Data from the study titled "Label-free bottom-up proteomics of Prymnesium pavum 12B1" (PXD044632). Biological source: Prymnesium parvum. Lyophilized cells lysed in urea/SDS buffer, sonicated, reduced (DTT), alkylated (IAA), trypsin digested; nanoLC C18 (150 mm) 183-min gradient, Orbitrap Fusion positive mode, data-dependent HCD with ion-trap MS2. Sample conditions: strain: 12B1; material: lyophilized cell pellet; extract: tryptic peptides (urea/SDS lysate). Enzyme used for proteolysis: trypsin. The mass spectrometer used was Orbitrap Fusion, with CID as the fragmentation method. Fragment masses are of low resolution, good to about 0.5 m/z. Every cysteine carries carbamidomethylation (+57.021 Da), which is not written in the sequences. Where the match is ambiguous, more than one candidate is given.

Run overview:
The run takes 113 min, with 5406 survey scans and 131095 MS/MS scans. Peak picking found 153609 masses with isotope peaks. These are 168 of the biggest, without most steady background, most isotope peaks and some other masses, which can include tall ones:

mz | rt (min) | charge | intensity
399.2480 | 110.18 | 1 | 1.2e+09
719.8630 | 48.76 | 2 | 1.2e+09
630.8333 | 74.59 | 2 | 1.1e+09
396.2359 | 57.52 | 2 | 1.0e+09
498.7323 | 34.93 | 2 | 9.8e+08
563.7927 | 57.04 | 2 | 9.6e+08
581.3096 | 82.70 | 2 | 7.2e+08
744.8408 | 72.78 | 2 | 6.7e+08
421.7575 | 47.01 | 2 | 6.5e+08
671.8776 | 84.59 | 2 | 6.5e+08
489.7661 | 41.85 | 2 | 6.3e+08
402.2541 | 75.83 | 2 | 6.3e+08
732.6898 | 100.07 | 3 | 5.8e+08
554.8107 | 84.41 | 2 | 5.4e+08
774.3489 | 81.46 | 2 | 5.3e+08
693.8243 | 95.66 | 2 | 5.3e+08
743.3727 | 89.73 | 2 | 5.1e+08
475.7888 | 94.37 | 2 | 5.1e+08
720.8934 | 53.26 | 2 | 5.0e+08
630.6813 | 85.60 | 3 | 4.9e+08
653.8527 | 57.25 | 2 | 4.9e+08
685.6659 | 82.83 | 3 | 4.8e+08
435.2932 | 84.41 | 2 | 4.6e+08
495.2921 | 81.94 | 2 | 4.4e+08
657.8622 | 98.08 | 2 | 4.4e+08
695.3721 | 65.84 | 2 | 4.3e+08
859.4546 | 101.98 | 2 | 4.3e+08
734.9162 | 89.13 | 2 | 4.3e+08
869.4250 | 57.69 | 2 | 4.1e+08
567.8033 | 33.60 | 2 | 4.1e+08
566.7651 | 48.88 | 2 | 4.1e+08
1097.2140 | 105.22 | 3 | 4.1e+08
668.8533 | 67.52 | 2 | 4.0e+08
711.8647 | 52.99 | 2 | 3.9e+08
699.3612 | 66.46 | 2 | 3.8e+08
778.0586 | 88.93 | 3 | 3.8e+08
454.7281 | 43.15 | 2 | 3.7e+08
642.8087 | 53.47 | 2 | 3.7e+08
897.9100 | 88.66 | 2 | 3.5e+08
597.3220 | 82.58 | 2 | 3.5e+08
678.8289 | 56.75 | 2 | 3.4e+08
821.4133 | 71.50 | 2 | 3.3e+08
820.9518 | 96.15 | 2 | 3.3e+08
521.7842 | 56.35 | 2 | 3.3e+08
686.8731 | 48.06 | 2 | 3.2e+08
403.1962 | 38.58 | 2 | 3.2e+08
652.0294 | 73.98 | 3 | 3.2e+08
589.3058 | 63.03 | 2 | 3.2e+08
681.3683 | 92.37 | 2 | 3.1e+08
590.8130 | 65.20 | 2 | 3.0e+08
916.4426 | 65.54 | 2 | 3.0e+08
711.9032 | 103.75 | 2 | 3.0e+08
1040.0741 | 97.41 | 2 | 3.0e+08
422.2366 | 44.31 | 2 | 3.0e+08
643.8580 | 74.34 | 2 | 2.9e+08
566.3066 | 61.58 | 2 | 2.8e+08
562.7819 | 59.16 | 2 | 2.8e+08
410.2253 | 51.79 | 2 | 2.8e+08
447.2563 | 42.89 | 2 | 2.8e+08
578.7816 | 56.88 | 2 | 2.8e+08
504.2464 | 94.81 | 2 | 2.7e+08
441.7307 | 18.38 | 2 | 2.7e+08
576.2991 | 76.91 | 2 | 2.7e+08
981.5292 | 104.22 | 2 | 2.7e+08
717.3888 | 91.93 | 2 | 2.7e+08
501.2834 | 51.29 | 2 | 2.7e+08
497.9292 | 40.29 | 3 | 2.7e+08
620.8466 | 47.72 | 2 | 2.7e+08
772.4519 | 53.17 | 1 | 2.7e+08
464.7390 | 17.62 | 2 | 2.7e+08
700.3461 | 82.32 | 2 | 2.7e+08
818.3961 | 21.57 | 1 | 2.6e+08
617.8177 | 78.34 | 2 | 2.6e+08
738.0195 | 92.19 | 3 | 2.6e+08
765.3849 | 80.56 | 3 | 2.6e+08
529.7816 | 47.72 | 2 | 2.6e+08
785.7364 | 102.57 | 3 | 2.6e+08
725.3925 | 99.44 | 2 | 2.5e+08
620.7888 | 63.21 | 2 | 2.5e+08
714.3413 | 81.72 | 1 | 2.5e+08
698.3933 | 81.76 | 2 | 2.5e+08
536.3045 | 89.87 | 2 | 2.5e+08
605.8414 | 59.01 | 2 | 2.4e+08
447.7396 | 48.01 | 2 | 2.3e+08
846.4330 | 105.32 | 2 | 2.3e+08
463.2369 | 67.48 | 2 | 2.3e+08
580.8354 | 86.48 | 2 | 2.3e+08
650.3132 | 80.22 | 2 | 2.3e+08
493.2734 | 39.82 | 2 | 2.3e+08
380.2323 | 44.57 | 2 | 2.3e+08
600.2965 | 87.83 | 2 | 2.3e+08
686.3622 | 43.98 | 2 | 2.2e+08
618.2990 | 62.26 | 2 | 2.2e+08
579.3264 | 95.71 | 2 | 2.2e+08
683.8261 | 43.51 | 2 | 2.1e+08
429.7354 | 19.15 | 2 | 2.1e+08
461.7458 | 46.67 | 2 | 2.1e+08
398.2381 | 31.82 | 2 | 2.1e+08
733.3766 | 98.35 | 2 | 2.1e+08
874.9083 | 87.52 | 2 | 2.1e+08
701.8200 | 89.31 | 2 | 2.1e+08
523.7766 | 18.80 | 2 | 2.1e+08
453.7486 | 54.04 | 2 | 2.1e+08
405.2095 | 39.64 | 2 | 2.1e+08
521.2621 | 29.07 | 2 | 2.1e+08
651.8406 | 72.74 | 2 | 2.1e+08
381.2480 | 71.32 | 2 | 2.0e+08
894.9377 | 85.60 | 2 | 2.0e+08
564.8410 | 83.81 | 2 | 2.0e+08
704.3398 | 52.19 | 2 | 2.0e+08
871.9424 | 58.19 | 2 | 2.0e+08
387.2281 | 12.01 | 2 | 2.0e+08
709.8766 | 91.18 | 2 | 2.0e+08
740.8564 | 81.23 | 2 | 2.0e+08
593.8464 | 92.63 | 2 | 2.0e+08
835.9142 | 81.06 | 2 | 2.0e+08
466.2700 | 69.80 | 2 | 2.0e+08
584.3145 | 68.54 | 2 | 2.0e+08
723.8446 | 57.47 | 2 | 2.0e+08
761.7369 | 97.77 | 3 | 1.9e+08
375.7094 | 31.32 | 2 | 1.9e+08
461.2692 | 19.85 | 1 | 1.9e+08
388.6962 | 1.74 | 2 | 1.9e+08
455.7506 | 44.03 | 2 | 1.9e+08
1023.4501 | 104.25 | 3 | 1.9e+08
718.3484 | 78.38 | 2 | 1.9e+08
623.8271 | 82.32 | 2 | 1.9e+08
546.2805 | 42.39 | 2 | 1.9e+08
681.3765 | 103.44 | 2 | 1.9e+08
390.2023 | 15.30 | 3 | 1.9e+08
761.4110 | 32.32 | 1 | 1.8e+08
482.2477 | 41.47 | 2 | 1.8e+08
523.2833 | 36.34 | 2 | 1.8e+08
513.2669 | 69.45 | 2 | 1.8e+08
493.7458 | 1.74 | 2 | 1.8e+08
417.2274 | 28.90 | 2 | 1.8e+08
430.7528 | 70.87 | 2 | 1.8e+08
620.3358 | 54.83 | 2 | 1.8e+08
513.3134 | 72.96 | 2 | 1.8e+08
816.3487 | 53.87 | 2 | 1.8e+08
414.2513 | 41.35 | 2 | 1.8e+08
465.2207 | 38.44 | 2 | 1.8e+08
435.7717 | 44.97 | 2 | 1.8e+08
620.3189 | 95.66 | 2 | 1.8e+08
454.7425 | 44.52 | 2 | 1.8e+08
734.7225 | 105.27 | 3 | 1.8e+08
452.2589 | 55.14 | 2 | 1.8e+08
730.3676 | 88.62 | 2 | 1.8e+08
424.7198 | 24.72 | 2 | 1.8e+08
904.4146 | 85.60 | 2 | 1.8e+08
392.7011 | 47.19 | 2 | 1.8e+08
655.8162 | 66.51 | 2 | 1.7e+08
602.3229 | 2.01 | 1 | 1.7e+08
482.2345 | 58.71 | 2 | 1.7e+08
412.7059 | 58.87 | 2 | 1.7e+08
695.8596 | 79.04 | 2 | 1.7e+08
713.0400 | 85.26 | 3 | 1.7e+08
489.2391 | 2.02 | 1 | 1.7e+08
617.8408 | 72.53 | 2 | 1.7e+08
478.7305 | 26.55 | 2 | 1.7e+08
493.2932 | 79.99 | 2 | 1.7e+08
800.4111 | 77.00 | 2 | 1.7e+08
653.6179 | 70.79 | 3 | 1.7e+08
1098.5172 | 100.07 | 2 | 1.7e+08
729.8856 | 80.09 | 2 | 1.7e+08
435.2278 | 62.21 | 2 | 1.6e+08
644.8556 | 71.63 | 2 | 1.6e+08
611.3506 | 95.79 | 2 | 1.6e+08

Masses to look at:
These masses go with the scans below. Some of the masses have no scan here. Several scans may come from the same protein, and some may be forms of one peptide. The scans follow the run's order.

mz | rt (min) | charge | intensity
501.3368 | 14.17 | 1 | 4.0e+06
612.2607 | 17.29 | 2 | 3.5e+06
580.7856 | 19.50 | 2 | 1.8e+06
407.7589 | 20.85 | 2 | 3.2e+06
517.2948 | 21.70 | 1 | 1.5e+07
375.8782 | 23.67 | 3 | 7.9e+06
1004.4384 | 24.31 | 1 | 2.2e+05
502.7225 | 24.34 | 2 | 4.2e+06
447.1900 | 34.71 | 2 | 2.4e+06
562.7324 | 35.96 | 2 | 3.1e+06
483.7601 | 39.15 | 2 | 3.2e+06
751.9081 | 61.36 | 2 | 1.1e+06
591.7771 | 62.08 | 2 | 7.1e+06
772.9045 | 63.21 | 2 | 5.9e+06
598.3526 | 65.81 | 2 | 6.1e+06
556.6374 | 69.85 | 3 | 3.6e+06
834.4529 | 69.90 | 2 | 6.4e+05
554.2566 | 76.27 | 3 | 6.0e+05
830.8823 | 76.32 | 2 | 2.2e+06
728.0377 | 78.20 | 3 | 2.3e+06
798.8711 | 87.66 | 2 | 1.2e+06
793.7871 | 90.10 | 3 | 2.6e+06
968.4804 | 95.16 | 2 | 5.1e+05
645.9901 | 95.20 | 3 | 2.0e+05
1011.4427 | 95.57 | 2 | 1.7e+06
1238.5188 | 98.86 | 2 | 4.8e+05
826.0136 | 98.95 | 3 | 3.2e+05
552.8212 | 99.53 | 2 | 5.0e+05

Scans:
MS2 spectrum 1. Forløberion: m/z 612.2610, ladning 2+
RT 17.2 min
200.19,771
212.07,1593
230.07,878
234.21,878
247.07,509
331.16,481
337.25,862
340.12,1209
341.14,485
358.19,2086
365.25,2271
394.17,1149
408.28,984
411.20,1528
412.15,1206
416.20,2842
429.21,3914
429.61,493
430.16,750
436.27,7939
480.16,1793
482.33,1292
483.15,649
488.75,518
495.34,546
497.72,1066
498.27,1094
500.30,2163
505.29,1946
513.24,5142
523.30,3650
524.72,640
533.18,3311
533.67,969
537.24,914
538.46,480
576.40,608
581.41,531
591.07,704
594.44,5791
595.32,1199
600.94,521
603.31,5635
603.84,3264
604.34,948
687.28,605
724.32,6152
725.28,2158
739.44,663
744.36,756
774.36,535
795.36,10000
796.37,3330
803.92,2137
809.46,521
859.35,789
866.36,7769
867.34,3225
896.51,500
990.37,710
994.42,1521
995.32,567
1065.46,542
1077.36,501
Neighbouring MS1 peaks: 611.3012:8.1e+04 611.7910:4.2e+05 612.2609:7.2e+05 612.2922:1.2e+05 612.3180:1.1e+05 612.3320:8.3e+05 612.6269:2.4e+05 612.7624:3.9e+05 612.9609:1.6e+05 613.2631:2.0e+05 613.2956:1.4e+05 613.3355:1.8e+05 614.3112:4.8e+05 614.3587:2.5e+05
Ions assigned:
m/z 234.21: y2+
m/z 365.25: y3+
m/z 480.16: y4+
m/z 724.32: y6+
m/z 795.36: y7+
m/z 866.36: y8+
m/z 994.42: y9+
m/z 497.72: y9++
m/z 1065.46: y10+
m/z 533.18: y10++
m/z 230.07: b3+
m/z 358.19: b4+
m/z 429.21: b5+
m/z 500.30: b6+
m/z 744.36: b8+
m/z 859.35: b9+
m/z 990.37: b10+
m/z 1077.36: b11+
m/z 488.75: y9-H2O++
m/z 212.07: b3-H2O+
m/z 340.12: b4-H2O+
m/z 411.20: b5-H2O+
m/z 482.33: b6-H2O+
m/z 603.31: prec-H2O++
m/z 725.28: y6+ 13C
m/z 796.37: y7+ 13C
m/z 867.34: y8+ 13C
m/z 995.32: y9+ 13C
Assignment: ASAQAADEDMSK (very high, 99%)
From: Uncharacterized protein (AB1Y20_017270, A0AB34JK02)

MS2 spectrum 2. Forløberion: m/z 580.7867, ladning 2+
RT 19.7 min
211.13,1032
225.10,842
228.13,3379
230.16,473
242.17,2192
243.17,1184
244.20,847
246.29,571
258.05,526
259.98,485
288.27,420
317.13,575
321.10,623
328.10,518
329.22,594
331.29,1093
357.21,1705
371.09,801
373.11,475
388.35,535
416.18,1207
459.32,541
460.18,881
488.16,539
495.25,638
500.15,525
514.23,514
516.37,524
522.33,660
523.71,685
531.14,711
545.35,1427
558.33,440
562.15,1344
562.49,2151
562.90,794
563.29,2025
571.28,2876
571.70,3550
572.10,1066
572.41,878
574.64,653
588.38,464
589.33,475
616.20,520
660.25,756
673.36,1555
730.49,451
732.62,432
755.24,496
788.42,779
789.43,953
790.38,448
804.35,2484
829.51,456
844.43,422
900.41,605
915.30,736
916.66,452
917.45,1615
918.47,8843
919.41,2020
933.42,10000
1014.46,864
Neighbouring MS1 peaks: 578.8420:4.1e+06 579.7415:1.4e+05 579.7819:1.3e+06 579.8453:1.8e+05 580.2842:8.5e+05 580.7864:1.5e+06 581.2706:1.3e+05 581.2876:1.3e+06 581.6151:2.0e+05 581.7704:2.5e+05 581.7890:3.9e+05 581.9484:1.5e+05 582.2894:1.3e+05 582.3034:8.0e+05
Ions assigned:
m/z 388.35: y3+
m/z 459.32: y4+
m/z 588.38: y5+
m/z 460.18: y8++
m/z 242.17: b3+
m/z 371.09: b4+
m/z 1014.46: b10+
m/z 571.28: y5-NH3+
m/z 755.24: b8-H2O+
m/z 571.70: prec-H2O++
Assignment: GLAEDSEAQIK (moderate, 75%)

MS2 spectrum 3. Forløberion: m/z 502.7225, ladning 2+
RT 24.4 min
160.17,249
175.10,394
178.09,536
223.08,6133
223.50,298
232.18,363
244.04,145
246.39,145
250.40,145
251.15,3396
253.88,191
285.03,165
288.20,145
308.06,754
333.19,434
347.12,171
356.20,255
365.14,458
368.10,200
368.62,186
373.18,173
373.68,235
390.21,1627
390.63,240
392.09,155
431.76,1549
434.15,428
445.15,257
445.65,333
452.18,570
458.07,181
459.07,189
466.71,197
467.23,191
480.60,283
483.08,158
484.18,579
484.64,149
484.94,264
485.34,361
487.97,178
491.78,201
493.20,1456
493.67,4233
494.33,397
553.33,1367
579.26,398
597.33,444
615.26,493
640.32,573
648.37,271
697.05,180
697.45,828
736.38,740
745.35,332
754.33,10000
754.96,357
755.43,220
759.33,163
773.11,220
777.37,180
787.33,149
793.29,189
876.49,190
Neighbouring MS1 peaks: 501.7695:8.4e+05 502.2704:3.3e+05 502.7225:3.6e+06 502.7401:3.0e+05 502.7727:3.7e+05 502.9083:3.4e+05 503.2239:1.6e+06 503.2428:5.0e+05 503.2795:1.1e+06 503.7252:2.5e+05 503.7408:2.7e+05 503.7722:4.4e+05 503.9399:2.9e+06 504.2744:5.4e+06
Ions assigned:
m/z 175.10: y1+
m/z 232.18: y2+
m/z 333.19: y3+
m/z 390.21: y4+
m/z 553.33: y5+
m/z 640.32: y6+
m/z 697.45: y7+
m/z 754.33: y8+
m/z 251.15: b2+
m/z 308.06: b3+
m/z 365.14: b4+
m/z 452.18: b5+
m/z 615.26: b6+
m/z 736.38: y8-H2O+
m/z 434.15: b5-H2O+
m/z 597.33: b6-H2O+
m/z 223.08: a2+
m/z 745.35: a8+
m/z 493.67: prec-H2O++
Assignment: SYGGSYGTGR (very high, 99%)
From: Uncharacterized protein (AB1Y20_017270, A0AB34JK02)

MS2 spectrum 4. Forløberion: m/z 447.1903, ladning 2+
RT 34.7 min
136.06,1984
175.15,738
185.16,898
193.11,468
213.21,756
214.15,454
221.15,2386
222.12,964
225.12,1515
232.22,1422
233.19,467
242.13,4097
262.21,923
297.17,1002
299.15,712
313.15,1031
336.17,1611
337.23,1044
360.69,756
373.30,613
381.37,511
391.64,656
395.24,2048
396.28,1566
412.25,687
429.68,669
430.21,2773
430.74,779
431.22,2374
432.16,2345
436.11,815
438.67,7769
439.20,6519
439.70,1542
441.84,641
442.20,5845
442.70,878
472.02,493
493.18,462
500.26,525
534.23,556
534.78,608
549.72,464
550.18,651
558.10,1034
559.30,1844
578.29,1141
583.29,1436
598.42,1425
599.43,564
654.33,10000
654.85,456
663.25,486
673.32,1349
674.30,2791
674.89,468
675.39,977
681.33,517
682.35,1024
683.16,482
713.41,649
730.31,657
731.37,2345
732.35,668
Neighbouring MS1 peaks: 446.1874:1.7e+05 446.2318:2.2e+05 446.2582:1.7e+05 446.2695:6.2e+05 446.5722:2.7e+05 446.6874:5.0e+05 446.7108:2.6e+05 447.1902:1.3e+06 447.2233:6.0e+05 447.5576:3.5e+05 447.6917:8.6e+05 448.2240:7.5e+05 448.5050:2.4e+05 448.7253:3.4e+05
Ions assigned:
m/z 175.15: y1+
m/z 232.22: y2+
m/z 395.24: y3+
m/z 673.32: y5+
m/z 730.31: y6+
m/z 221.15: b2+
m/z 336.17: b3+
m/z 713.41: y6-NH3+
m/z 193.11: a2+
m/z 438.67: prec-H2O++
Assignment: YGDYYGR (very high, 99%)
From: Uncharacterized protein (AB1Y20_017270, A0AB34JK02)

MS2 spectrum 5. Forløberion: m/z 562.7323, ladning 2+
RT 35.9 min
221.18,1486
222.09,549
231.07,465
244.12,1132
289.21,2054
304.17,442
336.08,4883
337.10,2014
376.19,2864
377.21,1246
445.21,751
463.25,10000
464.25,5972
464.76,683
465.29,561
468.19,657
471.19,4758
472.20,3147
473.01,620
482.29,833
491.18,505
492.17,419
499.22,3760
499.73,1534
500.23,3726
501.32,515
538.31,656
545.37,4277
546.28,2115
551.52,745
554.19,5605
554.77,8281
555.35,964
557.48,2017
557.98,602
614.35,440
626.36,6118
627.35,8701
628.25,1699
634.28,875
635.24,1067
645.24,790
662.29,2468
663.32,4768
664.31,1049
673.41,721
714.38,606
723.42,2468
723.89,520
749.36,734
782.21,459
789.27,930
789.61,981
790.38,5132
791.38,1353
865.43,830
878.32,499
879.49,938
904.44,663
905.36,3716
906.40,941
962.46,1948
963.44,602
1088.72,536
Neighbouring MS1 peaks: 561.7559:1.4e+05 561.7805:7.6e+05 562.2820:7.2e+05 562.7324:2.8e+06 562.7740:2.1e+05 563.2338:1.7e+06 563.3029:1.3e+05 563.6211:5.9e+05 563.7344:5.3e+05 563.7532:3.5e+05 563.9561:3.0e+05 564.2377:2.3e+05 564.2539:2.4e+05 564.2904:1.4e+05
Ions assigned:
m/z 289.21: y3+
m/z 376.19: y4+
m/z 463.25: y5+
m/z 626.36: y6+
m/z 789.27: y7+
m/z 904.44: y8+
m/z 221.18: b2+
m/z 336.08: b3+
m/z 499.22: b4+
m/z 662.29: b5+
m/z 749.36: b6+
m/z 445.21: y5-H2O+
m/z 645.24: b5-NH3+
m/z 471.19: a4+
m/z 634.28: a5+
m/z 554.19: prec-H2O++
Assignment: YGDYYSSGGR (very high, 99%)
From: Uncharacterized protein (AB1Y20_017270, A0AB34JK02)

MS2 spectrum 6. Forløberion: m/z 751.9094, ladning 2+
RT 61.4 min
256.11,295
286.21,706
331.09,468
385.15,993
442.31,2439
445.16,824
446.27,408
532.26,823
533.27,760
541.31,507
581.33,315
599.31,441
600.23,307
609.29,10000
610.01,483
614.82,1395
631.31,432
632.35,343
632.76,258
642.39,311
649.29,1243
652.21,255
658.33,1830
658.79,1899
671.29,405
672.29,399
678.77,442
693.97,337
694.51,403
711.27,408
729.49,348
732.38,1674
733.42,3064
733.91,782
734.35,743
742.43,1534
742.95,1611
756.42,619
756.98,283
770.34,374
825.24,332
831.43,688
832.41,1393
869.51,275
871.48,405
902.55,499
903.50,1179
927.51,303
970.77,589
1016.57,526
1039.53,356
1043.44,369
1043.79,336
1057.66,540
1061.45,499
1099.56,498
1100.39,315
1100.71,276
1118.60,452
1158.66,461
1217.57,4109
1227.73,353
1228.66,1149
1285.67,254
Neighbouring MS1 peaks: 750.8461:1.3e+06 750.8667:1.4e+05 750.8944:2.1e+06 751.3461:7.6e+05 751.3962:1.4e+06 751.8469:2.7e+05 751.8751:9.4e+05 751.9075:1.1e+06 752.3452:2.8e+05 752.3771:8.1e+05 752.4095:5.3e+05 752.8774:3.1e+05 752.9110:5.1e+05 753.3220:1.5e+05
Ions assigned:
m/z 385.15: y3+
m/z 442.31: y4+
m/z 541.31: y5+
m/z 642.39: y6+
m/z 756.42: y7+
m/z 869.51: y8+
m/z 1057.66: y10+
m/z 1158.66: y11+
m/z 446.27: b5+
m/z 533.27: b6+
m/z 1061.45: b11+
m/z 1118.60: b12+
m/z 1039.53: y10-H2O+
m/z 256.11: b3-H2O+
m/z 729.49: b8-H2O+
m/z 742.95: prec-H2O++
Assignment: TTAATSTLNTVGPIR (very high, 99%)
From: Prostaglandin E synthase 2 (AB1Y20_001201, A0AB34KCW6)

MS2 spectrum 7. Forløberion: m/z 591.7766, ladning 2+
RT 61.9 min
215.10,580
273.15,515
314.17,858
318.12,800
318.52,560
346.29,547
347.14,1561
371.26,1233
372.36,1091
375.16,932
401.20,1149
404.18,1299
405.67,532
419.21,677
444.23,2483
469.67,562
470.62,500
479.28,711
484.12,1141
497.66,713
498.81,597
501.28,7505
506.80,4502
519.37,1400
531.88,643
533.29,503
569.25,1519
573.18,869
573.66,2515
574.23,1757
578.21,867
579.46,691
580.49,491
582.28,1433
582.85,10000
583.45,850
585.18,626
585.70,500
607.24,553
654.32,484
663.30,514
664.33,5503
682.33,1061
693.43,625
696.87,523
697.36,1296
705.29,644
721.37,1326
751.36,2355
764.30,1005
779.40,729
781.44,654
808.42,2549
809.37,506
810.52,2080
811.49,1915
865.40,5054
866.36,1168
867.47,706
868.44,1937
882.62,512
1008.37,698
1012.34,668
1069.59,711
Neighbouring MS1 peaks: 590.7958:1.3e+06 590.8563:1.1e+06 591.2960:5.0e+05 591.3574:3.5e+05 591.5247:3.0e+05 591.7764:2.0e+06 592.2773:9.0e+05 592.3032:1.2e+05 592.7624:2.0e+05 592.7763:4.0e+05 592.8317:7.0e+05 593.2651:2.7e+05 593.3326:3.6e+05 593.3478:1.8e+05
Ions assigned:
m/z 347.14: y3+
m/z 444.23: y4+
m/z 501.28: y5+
m/z 664.33: y6+
m/z 751.36: y7+
m/z 808.42: y8+
m/z 865.40: y9+
m/z 506.80: y10++
m/z 1069.59: y11+
m/z 318.12: b3+
m/z 375.16: b4+
m/z 519.37: b6+
m/z 682.33: b7+
m/z 1008.37: b11+
m/z 273.15: y2-NH3+
m/z 721.37: b8-H2O+
m/z 404.18: a5+
m/z 654.32: a7+
m/z 582.85: prec-H2O++
m/z 809.37: y8+ 13C
m/z 866.36: y9+ 13C
Assignment: LGFGGSYGPGDR (very high, 99%)
From: Uncharacterized protein (AB1Y20_017270, A0AB34JK02)

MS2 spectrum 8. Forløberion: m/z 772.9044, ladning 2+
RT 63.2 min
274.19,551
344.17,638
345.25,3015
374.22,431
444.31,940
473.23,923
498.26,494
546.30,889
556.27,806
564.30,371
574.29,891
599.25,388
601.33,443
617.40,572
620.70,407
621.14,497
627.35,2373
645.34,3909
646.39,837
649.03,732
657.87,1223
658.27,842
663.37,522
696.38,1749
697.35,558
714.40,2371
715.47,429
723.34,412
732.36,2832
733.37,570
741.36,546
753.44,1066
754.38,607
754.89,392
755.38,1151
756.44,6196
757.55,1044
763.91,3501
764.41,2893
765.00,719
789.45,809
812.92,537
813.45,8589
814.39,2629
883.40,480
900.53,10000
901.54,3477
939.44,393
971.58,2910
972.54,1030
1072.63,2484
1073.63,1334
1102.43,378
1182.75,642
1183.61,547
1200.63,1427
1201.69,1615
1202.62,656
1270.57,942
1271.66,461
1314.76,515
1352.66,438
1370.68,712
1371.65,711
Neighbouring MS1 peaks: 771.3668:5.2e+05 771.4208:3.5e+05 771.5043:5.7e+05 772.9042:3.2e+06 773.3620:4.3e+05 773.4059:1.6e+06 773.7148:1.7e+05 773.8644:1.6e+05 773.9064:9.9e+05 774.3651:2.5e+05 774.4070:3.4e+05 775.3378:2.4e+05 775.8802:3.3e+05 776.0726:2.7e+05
Ions assigned:
m/z 274.19: y2+
m/z 345.25: y3+
m/z 444.31: y4+
m/z 756.44: y7+
m/z 813.45: y8+
m/z 900.53: y9+
m/z 971.58: y10+
m/z 1072.63: y11+
m/z 1201.69: y12+
m/z 601.33: y12++
m/z 1314.76: y13+
m/z 657.87: y13++
m/z 723.34: y14++
m/z 344.17: b3+
m/z 473.23: b4+
m/z 574.29: b5+
m/z 645.34: b6+
m/z 732.36: b7+
m/z 789.45: b8+
m/z 1200.63: b12+
m/z 1271.66: b13+
m/z 1370.68: b14+
m/z 883.40: y9-NH3+
m/z 556.27: b5-H2O+
m/z 627.35: b6-H2O+
m/z 714.40: b7-H2O+
m/z 1182.75: b12-H2O+
m/z 1352.66: b14-H2O+
m/z 546.30: a5+
m/z 617.40: a6+
m/z 763.91: prec-H2O++
m/z 646.39: b6+ 13C
m/z 715.47: b7-H2O+ 13C
m/z 733.37: b7+ 13C
m/z 757.55: y7+ 13C
m/z 814.39: y8+ 13C
m/z 901.54: y9+ 13C
m/z 972.54: y10+ 13C
m/z 1073.63: y11+ 13C
m/z 1202.62: y12+ 13C
m/z 1371.65: b14+ 13C
Assignment: VMLETASGPNTVAVR (very high, 99%)
From: Uncharacterized protein (AB1Y20_017270, A0AB34JK02)

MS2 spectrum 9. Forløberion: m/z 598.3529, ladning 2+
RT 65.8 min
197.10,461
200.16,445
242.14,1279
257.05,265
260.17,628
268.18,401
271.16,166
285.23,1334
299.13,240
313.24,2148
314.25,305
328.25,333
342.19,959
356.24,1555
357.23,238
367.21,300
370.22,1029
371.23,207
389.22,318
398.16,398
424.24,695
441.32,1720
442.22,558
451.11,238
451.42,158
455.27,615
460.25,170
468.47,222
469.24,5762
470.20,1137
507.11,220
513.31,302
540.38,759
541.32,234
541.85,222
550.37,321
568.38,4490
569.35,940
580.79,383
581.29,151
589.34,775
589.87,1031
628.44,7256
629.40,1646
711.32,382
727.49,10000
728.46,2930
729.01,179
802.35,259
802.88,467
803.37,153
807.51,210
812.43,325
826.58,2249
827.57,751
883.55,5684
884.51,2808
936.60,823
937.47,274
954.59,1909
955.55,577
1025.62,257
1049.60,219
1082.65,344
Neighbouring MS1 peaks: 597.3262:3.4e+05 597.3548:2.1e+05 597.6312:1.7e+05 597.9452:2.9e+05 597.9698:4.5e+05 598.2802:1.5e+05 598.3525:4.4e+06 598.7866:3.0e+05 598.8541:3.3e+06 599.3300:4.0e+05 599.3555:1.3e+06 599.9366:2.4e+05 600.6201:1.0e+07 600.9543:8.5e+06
Ions assigned:
m/z 260.17: y2+
m/z 389.22: y3+
m/z 460.25: y4+
m/z 628.44: y6+
m/z 727.49: y7+
m/z 826.58: y8+
m/z 883.55: y9+
m/z 954.59: y10+
m/z 1025.62: y11+
m/z 1082.65: y12+
m/z 541.85: y12++
m/z 242.14: b3+
m/z 313.24: b4+
m/z 370.22: b5+
m/z 469.24: b6+
m/z 568.38: b7+
m/z 807.51: b10+
m/z 1049.60: b12+
m/z 550.37: b7-H2O+
m/z 285.23: a4+
m/z 342.19: a5+
m/z 441.32: a6+
m/z 540.38: a7+
m/z 936.60: b11+ or y10-H2O+
m/z 589.34: prec-H2O++
m/z 470.20: b6+ 13C
m/z 569.35: b7+ 13C
m/z 629.40: y6+ 13C
m/z 728.46: y7+ 13C
m/z 827.57: y8+ 13C
m/z 884.51: y9+ 13C
m/z 955.55: y10+ 13C
Assignment: IGAAGVVPAAELK (very high, 99%)
From: Prostaglandin E synthase 2 (AB1Y20_001201, A0AB34KCW6)

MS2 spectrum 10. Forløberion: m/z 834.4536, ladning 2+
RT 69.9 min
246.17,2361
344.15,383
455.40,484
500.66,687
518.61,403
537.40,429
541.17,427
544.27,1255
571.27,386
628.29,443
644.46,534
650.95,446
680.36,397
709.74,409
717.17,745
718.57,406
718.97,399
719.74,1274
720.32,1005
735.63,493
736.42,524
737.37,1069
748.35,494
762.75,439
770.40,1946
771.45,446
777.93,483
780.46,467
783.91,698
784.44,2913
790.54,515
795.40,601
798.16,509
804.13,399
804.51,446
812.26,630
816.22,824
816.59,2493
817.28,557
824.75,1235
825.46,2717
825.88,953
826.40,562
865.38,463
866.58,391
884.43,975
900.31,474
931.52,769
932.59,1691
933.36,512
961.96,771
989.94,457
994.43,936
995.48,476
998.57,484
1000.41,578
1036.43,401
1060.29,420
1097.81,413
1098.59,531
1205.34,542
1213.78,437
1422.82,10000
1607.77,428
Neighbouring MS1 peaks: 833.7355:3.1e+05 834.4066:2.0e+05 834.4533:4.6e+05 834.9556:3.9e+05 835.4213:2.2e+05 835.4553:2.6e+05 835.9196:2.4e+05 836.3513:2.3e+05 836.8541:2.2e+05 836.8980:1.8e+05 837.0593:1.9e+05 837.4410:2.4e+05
Ions assigned:
m/z 246.17: y2+
m/z 571.27: y5+
m/z 784.44: y7+
m/z 884.43: b8+
m/z 1422.82: b13+
m/z 344.15: y3-NH3+
m/z 1098.59: y10-NH3+
m/z 825.46: prec-H2O++
Assignment: VQVLLDTDGRPLDAR (high, 90%)
From: Uncharacterized protein (AB1Y20_017270, A0AB34JK02)

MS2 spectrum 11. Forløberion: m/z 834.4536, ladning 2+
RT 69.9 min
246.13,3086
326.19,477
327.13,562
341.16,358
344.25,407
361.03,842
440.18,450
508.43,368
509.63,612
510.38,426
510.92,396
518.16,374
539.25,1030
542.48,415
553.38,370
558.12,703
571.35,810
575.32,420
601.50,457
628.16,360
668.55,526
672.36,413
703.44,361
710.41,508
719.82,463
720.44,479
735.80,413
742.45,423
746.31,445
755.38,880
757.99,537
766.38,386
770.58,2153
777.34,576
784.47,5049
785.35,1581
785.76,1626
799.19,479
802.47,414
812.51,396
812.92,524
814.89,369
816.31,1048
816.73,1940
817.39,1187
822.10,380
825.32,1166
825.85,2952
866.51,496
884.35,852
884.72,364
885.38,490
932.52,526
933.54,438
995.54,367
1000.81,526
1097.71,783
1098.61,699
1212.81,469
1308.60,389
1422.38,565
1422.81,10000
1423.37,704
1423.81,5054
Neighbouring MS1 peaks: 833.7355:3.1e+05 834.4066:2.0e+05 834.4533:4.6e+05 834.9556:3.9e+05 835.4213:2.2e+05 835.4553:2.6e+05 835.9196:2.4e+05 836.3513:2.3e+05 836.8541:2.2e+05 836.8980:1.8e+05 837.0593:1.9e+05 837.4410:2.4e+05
Same precursor as scan 10 and at about the same time. Shared peaks include scan 10's b8+, b13+, y2+, y5+ and y7+.
Ions assigned:
m/z 246.13: y2+
m/z 361.03: y3+
m/z 571.35: y5+
m/z 784.47: y7+
m/z 327.13: b3+
m/z 440.18: b4+
m/z 668.55: b6+
m/z 884.35: b8+
m/z 1422.81: b13+
m/z 344.25: y3-NH3+
m/z 710.41: y6-NH3+
m/z 766.38: y7-H2O+
m/z 866.51: b8-H2O+
m/z 825.32: prec-H2O++
m/z 785.35: y7+ 13C
Assignment: VQVLLDTDGRPLDAR (very high, 99%)
From: Uncharacterized protein (AB1Y20_017270, A0AB34JK02)

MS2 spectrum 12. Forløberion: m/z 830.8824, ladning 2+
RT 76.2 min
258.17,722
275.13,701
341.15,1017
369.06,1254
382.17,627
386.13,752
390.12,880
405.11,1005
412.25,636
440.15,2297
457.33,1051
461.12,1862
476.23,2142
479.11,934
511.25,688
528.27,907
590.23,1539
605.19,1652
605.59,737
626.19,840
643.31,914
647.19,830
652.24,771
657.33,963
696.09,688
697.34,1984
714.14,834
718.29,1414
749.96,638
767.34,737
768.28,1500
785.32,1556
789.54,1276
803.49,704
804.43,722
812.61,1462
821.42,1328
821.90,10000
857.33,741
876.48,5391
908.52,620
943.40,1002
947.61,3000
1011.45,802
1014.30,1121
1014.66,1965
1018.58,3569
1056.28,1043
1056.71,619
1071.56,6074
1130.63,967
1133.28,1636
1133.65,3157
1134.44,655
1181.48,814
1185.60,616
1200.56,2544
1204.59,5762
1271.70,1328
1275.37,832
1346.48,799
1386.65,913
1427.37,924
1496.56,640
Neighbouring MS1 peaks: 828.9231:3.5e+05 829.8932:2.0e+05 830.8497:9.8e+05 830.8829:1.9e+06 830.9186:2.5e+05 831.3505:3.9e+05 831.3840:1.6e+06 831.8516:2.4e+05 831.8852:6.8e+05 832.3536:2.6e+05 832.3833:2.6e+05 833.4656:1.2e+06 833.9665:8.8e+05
Ions assigned:
m/z 405.11: y3+
m/z 476.23: y4+
m/z 605.19: y5+
m/z 718.29: y6+
m/z 789.54: y7+
m/z 876.48: y8+
m/z 947.61: y9+
m/z 1018.58: y10+
m/z 1133.65: y11+
m/z 1204.59: y12+
m/z 1346.48: y14+
m/z 386.13: b4+
m/z 457.33: b5+
m/z 528.27: b6+
m/z 643.31: b7+
m/z 714.14: b8+
m/z 785.32: b9+
m/z 943.40: b11+
m/z 1056.28: b12+
m/z 1185.60: b13+
m/z 258.17: y2-H2O+
m/z 369.06: b4-NH3+
m/z 440.15: b5-NH3+
m/z 511.25: b6-NH3+
m/z 626.19: b7-NH3+
m/z 697.34: b8-NH3+
m/z 767.34: b9-H2O+
m/z 768.28: b9-NH3+
m/z 1496.56: b16-H2O+
m/z 821.90: prec-H2O++
Assignment: QADAAADAASAIEAEEK (very high, 99%)
From: Uncharacterized protein (AB1Y20_017270, A0AB34JK02)

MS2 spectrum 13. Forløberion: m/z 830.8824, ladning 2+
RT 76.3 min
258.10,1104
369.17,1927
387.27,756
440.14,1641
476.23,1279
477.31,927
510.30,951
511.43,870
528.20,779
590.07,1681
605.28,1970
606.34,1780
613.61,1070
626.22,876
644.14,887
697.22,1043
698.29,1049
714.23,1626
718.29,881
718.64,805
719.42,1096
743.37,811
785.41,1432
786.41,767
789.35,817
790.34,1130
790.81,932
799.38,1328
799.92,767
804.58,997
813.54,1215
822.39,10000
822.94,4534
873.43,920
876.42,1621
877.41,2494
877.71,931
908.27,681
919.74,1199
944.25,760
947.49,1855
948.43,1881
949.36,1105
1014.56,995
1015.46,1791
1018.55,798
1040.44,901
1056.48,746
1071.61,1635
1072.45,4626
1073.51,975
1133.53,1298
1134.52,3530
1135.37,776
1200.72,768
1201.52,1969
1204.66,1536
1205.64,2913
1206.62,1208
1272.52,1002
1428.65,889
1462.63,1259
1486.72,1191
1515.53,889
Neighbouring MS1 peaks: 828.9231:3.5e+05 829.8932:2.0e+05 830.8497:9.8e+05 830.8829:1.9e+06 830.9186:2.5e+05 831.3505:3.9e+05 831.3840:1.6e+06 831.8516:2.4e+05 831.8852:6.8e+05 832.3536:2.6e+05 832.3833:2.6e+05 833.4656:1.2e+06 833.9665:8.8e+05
The same precursor as scan 12 and at about the same time. Recurring here: that scan's y5+, y6+, y7+, y8+, y9+, y10+, y11+ and y12+.
Ions assigned:
m/z 476.23: y4+
m/z 605.28: y5+
m/z 718.29: y6+
m/z 789.35: y7+
m/z 876.42: y8+
m/z 947.49: y9+
m/z 1018.55: y10+
m/z 1133.53: y11+
m/z 1204.66: y12+
m/z 528.20: b6+
m/z 714.23: b8+
m/z 785.41: b9+
m/z 1056.48: b12+
m/z 258.10: y2-H2O+
m/z 387.27: y3-H2O+
m/z 369.17: b4-NH3+
m/z 440.14: b5-NH3+
m/z 626.22: b7-NH3+
m/z 697.22: b8-NH3+
m/z 786.41: b9+ 13C
Assignment: QADAAADAASAIEAEEK (very high, 99%)
From: Uncharacterized protein (AB1Y20_017270, A0AB34JK02)

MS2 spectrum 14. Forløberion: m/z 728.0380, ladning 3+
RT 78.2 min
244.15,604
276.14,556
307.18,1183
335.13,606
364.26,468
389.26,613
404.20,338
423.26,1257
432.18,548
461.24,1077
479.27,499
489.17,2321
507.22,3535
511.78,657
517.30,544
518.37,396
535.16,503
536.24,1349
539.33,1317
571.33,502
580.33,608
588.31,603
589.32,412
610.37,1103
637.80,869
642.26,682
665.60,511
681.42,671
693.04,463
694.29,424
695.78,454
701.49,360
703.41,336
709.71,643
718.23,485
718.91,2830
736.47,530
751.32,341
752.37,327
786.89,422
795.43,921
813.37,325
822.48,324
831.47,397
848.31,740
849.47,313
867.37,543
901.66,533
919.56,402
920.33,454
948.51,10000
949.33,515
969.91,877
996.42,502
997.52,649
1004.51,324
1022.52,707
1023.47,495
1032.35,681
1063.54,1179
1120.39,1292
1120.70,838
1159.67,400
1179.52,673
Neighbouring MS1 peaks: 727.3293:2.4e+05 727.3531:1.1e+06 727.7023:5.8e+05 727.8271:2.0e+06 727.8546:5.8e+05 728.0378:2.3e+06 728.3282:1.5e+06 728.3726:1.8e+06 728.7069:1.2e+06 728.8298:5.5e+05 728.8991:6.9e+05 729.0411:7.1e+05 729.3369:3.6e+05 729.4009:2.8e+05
Ions assigned:
m/z 244.15: y2+
m/z 539.33: y5+
m/z 610.37: y6+
m/z 681.42: y7+
m/z 795.43: y8+
m/z 1159.67: b11+
m/z 580.33: b11++
m/z 637.80: b12++
m/z 694.29: b13++
m/z 786.89: b15++
m/z 822.48: b16++
m/z 969.91: b19++
m/z 536.24: b5-NH3+
m/z 507.22: b10-H2O++ or b10-NH3++
Assignment: IGERPSEGGFEDLNAAPVVPK (high, 90%)
From: Non-haem dioxygenase N-terminal domain-containing protein (AB1Y20_018799, A0AB34JQS0)

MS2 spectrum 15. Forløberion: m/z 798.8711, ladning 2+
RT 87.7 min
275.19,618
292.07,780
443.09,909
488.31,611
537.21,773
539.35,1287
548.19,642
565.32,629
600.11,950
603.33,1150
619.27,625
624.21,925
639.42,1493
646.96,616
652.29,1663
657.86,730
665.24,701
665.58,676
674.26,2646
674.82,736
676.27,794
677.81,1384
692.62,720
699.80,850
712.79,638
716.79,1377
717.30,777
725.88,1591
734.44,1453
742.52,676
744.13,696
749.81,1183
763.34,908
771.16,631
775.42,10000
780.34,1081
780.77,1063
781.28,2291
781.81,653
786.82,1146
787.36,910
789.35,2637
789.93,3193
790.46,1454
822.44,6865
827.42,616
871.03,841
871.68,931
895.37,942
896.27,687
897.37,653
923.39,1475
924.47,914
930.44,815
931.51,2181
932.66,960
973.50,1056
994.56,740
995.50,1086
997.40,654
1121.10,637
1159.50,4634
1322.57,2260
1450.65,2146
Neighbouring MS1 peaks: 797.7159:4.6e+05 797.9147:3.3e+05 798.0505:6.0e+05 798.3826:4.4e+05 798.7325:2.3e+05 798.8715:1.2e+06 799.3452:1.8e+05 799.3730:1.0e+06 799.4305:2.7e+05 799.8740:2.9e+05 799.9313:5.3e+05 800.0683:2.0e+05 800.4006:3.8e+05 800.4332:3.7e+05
Ions assigned:
m/z 275.19: y2+
m/z 624.21: y4+
m/z 822.44: y6+
m/z 923.39: y7+
m/z 994.56: y8+
m/z 488.31: b4+
m/z 603.33: b5+
m/z 674.26: b6+
m/z 775.42: b7+
m/z 973.50: b9+
m/z 1159.50: b10+
m/z 1322.57: b11+
m/z 1450.65: b12+
m/z 725.88: b12++
m/z 789.93: prec-H2O++
m/z 924.47: y7+ 13C
Assignment: RSPFDATPTWYQQ (very high, 99%)
From: Uncharacterized protein (AB1Y20_017270, A0AB34JK02)

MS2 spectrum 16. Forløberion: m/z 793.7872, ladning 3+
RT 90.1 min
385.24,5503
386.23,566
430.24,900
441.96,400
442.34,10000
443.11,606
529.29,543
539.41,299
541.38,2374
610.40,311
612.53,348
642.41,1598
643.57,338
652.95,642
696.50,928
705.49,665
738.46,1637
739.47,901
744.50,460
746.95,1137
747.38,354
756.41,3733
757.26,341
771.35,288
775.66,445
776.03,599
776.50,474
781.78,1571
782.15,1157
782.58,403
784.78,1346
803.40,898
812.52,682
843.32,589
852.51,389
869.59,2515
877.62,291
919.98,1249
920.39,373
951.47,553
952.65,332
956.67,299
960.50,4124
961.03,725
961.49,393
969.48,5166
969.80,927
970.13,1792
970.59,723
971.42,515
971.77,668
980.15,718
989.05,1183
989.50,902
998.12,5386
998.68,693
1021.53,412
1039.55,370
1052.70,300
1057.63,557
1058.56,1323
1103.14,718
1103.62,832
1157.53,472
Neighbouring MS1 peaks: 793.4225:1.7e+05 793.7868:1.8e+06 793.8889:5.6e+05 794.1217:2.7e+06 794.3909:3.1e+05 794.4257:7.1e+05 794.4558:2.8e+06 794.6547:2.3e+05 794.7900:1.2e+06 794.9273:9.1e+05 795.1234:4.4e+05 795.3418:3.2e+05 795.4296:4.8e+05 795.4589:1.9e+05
Relative to scan 6, the neutral mass is about 876.54 Da heavier. Shared peaks include that scan's y3+, y4+, y5+, y6+, y7+, y8+ and y10+.
Ions assigned:
m/z 385.24: y3+
m/z 442.34: y4+
m/z 541.38: y5+
m/z 642.41: y6+
m/z 756.41: y7+
m/z 869.59: y8+
m/z 1057.63: y10+
m/z 529.29: y10++
m/z 539.41: b6+
m/z 877.62: b9+
m/z 705.49: b15++
m/z 812.52: b17++
m/z 919.98: b19++
m/z 969.48: b20++
m/z 998.12: b21++
m/z 1103.62: b23++
m/z 738.46: y7-H2O+
m/z 852.51: y8-NH3+
m/z 696.50: b15-H2O++
m/z 746.95: b16-H2O++
m/z 803.40: b17-H2O++
m/z 989.05: b21-H2O++
m/z 960.50: b20-H2O++ or b10-H2O+
m/z 386.23: y3+ 13C
m/z 643.57: y6+ 13C
m/z 757.26: y7+ 13C
Assignment: ALTPGVKPLTTAATSTLNTVGPIR (very high, 99%)
From: Prostaglandin E synthase 2 (AB1Y20_001201, A0AB34KCW6)

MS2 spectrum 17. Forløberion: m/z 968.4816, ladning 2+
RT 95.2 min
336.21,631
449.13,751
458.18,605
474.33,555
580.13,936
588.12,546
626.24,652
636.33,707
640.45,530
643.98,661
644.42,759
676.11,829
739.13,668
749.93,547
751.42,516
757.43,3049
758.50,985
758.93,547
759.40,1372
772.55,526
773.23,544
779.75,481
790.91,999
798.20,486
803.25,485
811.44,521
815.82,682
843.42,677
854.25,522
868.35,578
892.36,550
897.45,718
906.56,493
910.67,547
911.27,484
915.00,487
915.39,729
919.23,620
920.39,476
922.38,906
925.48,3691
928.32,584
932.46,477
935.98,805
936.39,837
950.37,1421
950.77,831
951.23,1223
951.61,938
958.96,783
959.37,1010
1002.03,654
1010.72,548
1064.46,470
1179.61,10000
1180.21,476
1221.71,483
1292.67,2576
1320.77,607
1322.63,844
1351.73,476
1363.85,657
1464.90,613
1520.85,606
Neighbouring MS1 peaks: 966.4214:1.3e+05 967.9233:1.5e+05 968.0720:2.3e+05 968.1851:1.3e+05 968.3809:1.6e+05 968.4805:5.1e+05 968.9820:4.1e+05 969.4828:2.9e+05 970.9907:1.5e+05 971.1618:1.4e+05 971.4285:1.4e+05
Ions assigned:
m/z 1179.61: y11+
m/z 1292.67: y12+
m/z 1363.85: y13+
m/z 1464.90: y14+
m/z 644.42: b7+
m/z 757.43: b8+
m/z 1064.46: y10-H2O+
m/z 626.24: b7-H2O+
m/z 959.37: prec-H2O++
m/z 758.50: b8+ 13C
Assignment: ADDAVTALPLYTSAVEGSR (high, 90%)
From: Uncharacterized protein (AB1Y20_012976, A0AB34IJX0)

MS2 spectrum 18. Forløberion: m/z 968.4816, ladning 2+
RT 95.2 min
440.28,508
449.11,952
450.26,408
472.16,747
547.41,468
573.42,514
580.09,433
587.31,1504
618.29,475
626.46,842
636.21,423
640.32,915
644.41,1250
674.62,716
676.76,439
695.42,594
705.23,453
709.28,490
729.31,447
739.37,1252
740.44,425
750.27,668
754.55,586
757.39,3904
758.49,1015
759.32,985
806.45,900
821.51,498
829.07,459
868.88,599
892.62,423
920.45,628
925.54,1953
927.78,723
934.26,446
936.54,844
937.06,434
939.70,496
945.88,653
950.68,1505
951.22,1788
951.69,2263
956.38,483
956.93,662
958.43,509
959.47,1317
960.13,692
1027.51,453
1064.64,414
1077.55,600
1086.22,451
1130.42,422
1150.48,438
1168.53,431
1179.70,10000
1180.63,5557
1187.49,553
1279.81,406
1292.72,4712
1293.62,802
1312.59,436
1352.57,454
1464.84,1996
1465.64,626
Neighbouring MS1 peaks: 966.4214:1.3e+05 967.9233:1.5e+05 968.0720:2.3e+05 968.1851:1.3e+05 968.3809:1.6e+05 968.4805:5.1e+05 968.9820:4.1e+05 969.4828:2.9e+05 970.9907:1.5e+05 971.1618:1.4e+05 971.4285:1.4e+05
Same precursor as scan 17 and at about the same time. Shared peaks include that scan's b7+, b8+, y11+, y12+ and y14+.
Ions assigned:
m/z 547.41: y5+
m/z 618.29: y6+
m/z 806.45: y8+
m/z 1179.70: y11+
m/z 1292.72: y12+
m/z 1464.84: y14+
m/z 472.16: b5+
m/z 573.42: b6+
m/z 644.41: b7+
m/z 757.39: b8+
m/z 1064.64: y10-H2O+
m/z 626.46: b7-H2O+
m/z 739.37: b8-H2O+
m/z 959.47: prec-H2O++
m/z 758.49: b8+ 13C
m/z 1180.63: y11+ 13C
m/z 1293.62: y12+ 13C
Assignment: ADDAVTALPLYTSAVEGSR (high, 90%)
From: Uncharacterized protein (AB1Y20_012976, A0AB34IJX0)

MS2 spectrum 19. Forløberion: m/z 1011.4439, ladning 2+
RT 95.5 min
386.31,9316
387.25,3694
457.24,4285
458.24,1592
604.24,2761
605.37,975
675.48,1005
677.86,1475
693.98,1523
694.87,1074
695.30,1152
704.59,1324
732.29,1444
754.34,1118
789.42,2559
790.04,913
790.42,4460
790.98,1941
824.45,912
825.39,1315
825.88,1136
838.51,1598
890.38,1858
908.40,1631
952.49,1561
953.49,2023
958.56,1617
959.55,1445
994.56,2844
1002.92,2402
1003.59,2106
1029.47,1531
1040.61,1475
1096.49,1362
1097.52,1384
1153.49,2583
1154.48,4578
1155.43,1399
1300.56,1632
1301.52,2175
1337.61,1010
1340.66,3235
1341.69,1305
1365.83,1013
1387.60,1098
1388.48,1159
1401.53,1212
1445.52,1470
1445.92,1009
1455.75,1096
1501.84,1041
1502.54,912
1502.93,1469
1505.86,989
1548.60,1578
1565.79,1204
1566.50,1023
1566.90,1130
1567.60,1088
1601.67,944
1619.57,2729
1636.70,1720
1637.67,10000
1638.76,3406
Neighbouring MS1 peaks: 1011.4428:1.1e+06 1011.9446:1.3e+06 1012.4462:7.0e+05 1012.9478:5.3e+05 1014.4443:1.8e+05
Ions assigned:
m/z 386.31: y4+
m/z 457.24: y5+
m/z 604.24: y6+
m/z 675.48: y7+
m/z 732.29: y8+
m/z 789.42: y9+
m/z 952.49: y10+
m/z 1096.49: y12+
m/z 1153.49: y13+
m/z 1300.56: y14+
m/z 1387.60: y15+
m/z 1636.70: b18+
m/z 908.40: b10-H2O+
m/z 458.24: y5+ 13C
m/z 605.37: y6+ 13C
m/z 1388.48: y15+ 13C
Assignment: GWGGYGGSFGGSYGGAFAPGGR (very high, 99%)
From: Uncharacterized protein (AB1Y20_017270, A0AB34JK02)

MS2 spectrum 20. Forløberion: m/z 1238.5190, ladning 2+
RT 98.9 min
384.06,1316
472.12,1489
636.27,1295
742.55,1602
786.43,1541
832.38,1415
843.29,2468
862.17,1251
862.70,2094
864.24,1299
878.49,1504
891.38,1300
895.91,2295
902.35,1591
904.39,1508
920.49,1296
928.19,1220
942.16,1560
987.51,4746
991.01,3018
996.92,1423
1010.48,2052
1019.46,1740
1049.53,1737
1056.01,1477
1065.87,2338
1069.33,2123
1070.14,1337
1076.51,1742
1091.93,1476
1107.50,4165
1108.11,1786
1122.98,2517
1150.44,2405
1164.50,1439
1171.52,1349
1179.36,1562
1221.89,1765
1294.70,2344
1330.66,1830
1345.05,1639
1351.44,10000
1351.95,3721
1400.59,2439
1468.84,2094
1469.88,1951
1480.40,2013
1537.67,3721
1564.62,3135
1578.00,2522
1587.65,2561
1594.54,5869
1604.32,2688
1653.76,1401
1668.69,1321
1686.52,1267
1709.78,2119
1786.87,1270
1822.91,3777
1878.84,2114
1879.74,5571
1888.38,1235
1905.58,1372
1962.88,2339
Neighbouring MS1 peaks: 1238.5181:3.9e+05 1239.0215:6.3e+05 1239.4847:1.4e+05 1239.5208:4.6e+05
Ions assigned:
m/z 786.43: y8+
m/z 843.29: y9+
m/z 987.51: y11+
m/z 1150.44: y12+
m/z 1294.70: y14+
m/z 1351.44: y15+
m/z 1537.67: y16+
m/z 1594.54: y17+
m/z 1822.91: y19+
m/z 1879.74: y20+
m/z 991.01: y21++
m/z 1019.46: y22++
m/z 1962.88: y21-H2O+
m/z 636.27: b7-H2O+
m/z 864.24: b9-H2O+
m/z 1107.50: b11-H2O+
m/z 1164.50: b12-H2O+
m/z 1786.87: b20-H2O+
Assignment: GFAYGTGPMGWGGSYGSGGGYGYGGR (high, 90%)
From: Uncharacterized protein (AB1Y20_017270, A0AB34JK02)

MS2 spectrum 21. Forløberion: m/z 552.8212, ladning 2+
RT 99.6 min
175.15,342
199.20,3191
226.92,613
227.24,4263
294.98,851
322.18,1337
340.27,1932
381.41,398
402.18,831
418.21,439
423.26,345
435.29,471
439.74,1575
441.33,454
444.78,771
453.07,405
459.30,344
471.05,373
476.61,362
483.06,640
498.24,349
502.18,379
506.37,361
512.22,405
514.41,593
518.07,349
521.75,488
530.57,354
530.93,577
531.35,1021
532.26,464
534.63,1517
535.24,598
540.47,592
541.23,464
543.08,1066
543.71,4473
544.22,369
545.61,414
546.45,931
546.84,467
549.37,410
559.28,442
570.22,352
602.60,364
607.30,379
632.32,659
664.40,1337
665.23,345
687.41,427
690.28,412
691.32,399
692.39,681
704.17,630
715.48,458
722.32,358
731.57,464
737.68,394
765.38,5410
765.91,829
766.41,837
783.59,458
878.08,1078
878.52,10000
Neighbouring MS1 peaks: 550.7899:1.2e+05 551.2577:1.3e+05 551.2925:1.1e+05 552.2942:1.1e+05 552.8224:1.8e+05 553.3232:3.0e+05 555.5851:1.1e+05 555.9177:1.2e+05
Ions assigned:
m/z 175.15: y1+
m/z 322.18: y2+
m/z 435.29: y3+
m/z 549.37: y4+
m/z 664.40: y5+
m/z 765.38: y6+
m/z 878.52: y7+
m/z 439.74: y7++
m/z 227.24: b2+
m/z 340.27: b3+
m/z 441.33: b4+
m/z 783.59: b7+
m/z 418.21: y3-NH3+
m/z 531.35: y4-H2O+
m/z 423.26: b4-H2O+
m/z 199.20: a2+
m/z 543.71: prec-H2O++
m/z 665.23: y5+ 13C
Assignment: LLITDNLFR (very high, 99%)
From: Protein pelota homolog (AB1Y20_000781, A0AB34K6V6)

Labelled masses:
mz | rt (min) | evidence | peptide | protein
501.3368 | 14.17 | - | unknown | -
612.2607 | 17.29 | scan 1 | ASAQAADEDMSK | Uncharacterized protein (A0AB34JK02)
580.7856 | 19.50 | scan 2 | GLAEDSEAQIK (uncertain) | -
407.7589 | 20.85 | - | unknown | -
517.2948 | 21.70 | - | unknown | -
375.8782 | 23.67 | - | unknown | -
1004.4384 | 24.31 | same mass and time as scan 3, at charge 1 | SYGGSYGTGR | Uncharacterized protein (A0AB34JK02)
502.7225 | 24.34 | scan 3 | SYGGSYGTGR | Uncharacterized protein (A0AB34JK02)
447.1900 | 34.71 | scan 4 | YGDYYGR | Uncharacterized protein (A0AB34JK02)
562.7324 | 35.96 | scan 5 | YGDYYSSGGR | Uncharacterized protein (A0AB34JK02)
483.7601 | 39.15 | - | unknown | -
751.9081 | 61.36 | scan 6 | TTAATSTLNTVGPIR | Prostaglandin E synthase 2 (A0AB34KCW6)
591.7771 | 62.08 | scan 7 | LGFGGSYGPGDR | Uncharacterized protein (A0AB34JK02)
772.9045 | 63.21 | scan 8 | VMLETASGPNTVAVR | Uncharacterized protein (A0AB34JK02)
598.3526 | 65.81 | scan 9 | IGAAGVVPAAELK | Prostaglandin E synthase 2 (A0AB34KCW6)
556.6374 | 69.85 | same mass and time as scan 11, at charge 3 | VQVLLDTDGRPLDAR | Uncharacterized protein (A0AB34JK02)
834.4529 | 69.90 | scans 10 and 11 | VQVLLDTDGRPLDAR | Uncharacterized protein (A0AB34JK02)
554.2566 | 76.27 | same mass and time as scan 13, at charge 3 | QADAAADAASAIEAEEK | Uncharacterized protein (A0AB34JK02)
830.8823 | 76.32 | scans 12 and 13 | QADAAADAASAIEAEEK | Uncharacterized protein (A0AB34JK02)
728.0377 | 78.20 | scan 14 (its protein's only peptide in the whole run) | IGERPSEGGFEDLNAAPVVPK | Non-haem dioxygenase N-terminal domain-containing protein (A0AB34JQS0) (rests on one peptide)
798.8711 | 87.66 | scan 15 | RSPFDATPTWYQQ | Uncharacterized protein (A0AB34JK02)
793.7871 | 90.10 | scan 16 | ALTPGVKPLTTAATSTLNTVGPIR | Prostaglandin E synthase 2 (A0AB34KCW6)
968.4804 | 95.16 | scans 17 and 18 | ADDAVTALPLYTSAVEGSR | Uncharacterized protein (A0AB34IJX0)
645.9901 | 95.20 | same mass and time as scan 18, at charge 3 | ADDAVTALPLYTSAVEGSR | Uncharacterized protein (A0AB34IJX0)
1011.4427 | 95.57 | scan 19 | GWGGYGGSFGGSYGGAFAPGGR | Uncharacterized protein (A0AB34JK02)
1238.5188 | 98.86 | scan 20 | GFAYGTGPMGWGGSYGSGGGYGYGGR | Uncharacterized protein (A0AB34JK02)
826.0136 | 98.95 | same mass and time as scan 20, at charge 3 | GFAYGTGPMGWGGSYGSGGGYGYGGR | Uncharacterized protein (A0AB34JK02)
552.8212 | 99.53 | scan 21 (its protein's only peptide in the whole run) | LLITDNLFR | Protein pelota homolog (A0AB34K6V6) (rests on one peptide)

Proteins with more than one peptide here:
- Scans 1, 3, 4, 5, 7, 8, 10, 11, 12, 13, 15, 19 and 20: 11 peptides of Uncharacterized protein (AB1Y20_017270, A0AB34JK02). These scans cover residues 121-135, 184-198, 298-355, 362-390, 511-527, 549-560 and 588-600 of its 600 residues.
- Scans 6, 9 and 16: 3 peptides of Prostaglandin E synthase 2 (AB1Y20_001201, A0AB34KCW6). These scans cover residues 24-47 and 118-130 of its 296 residues.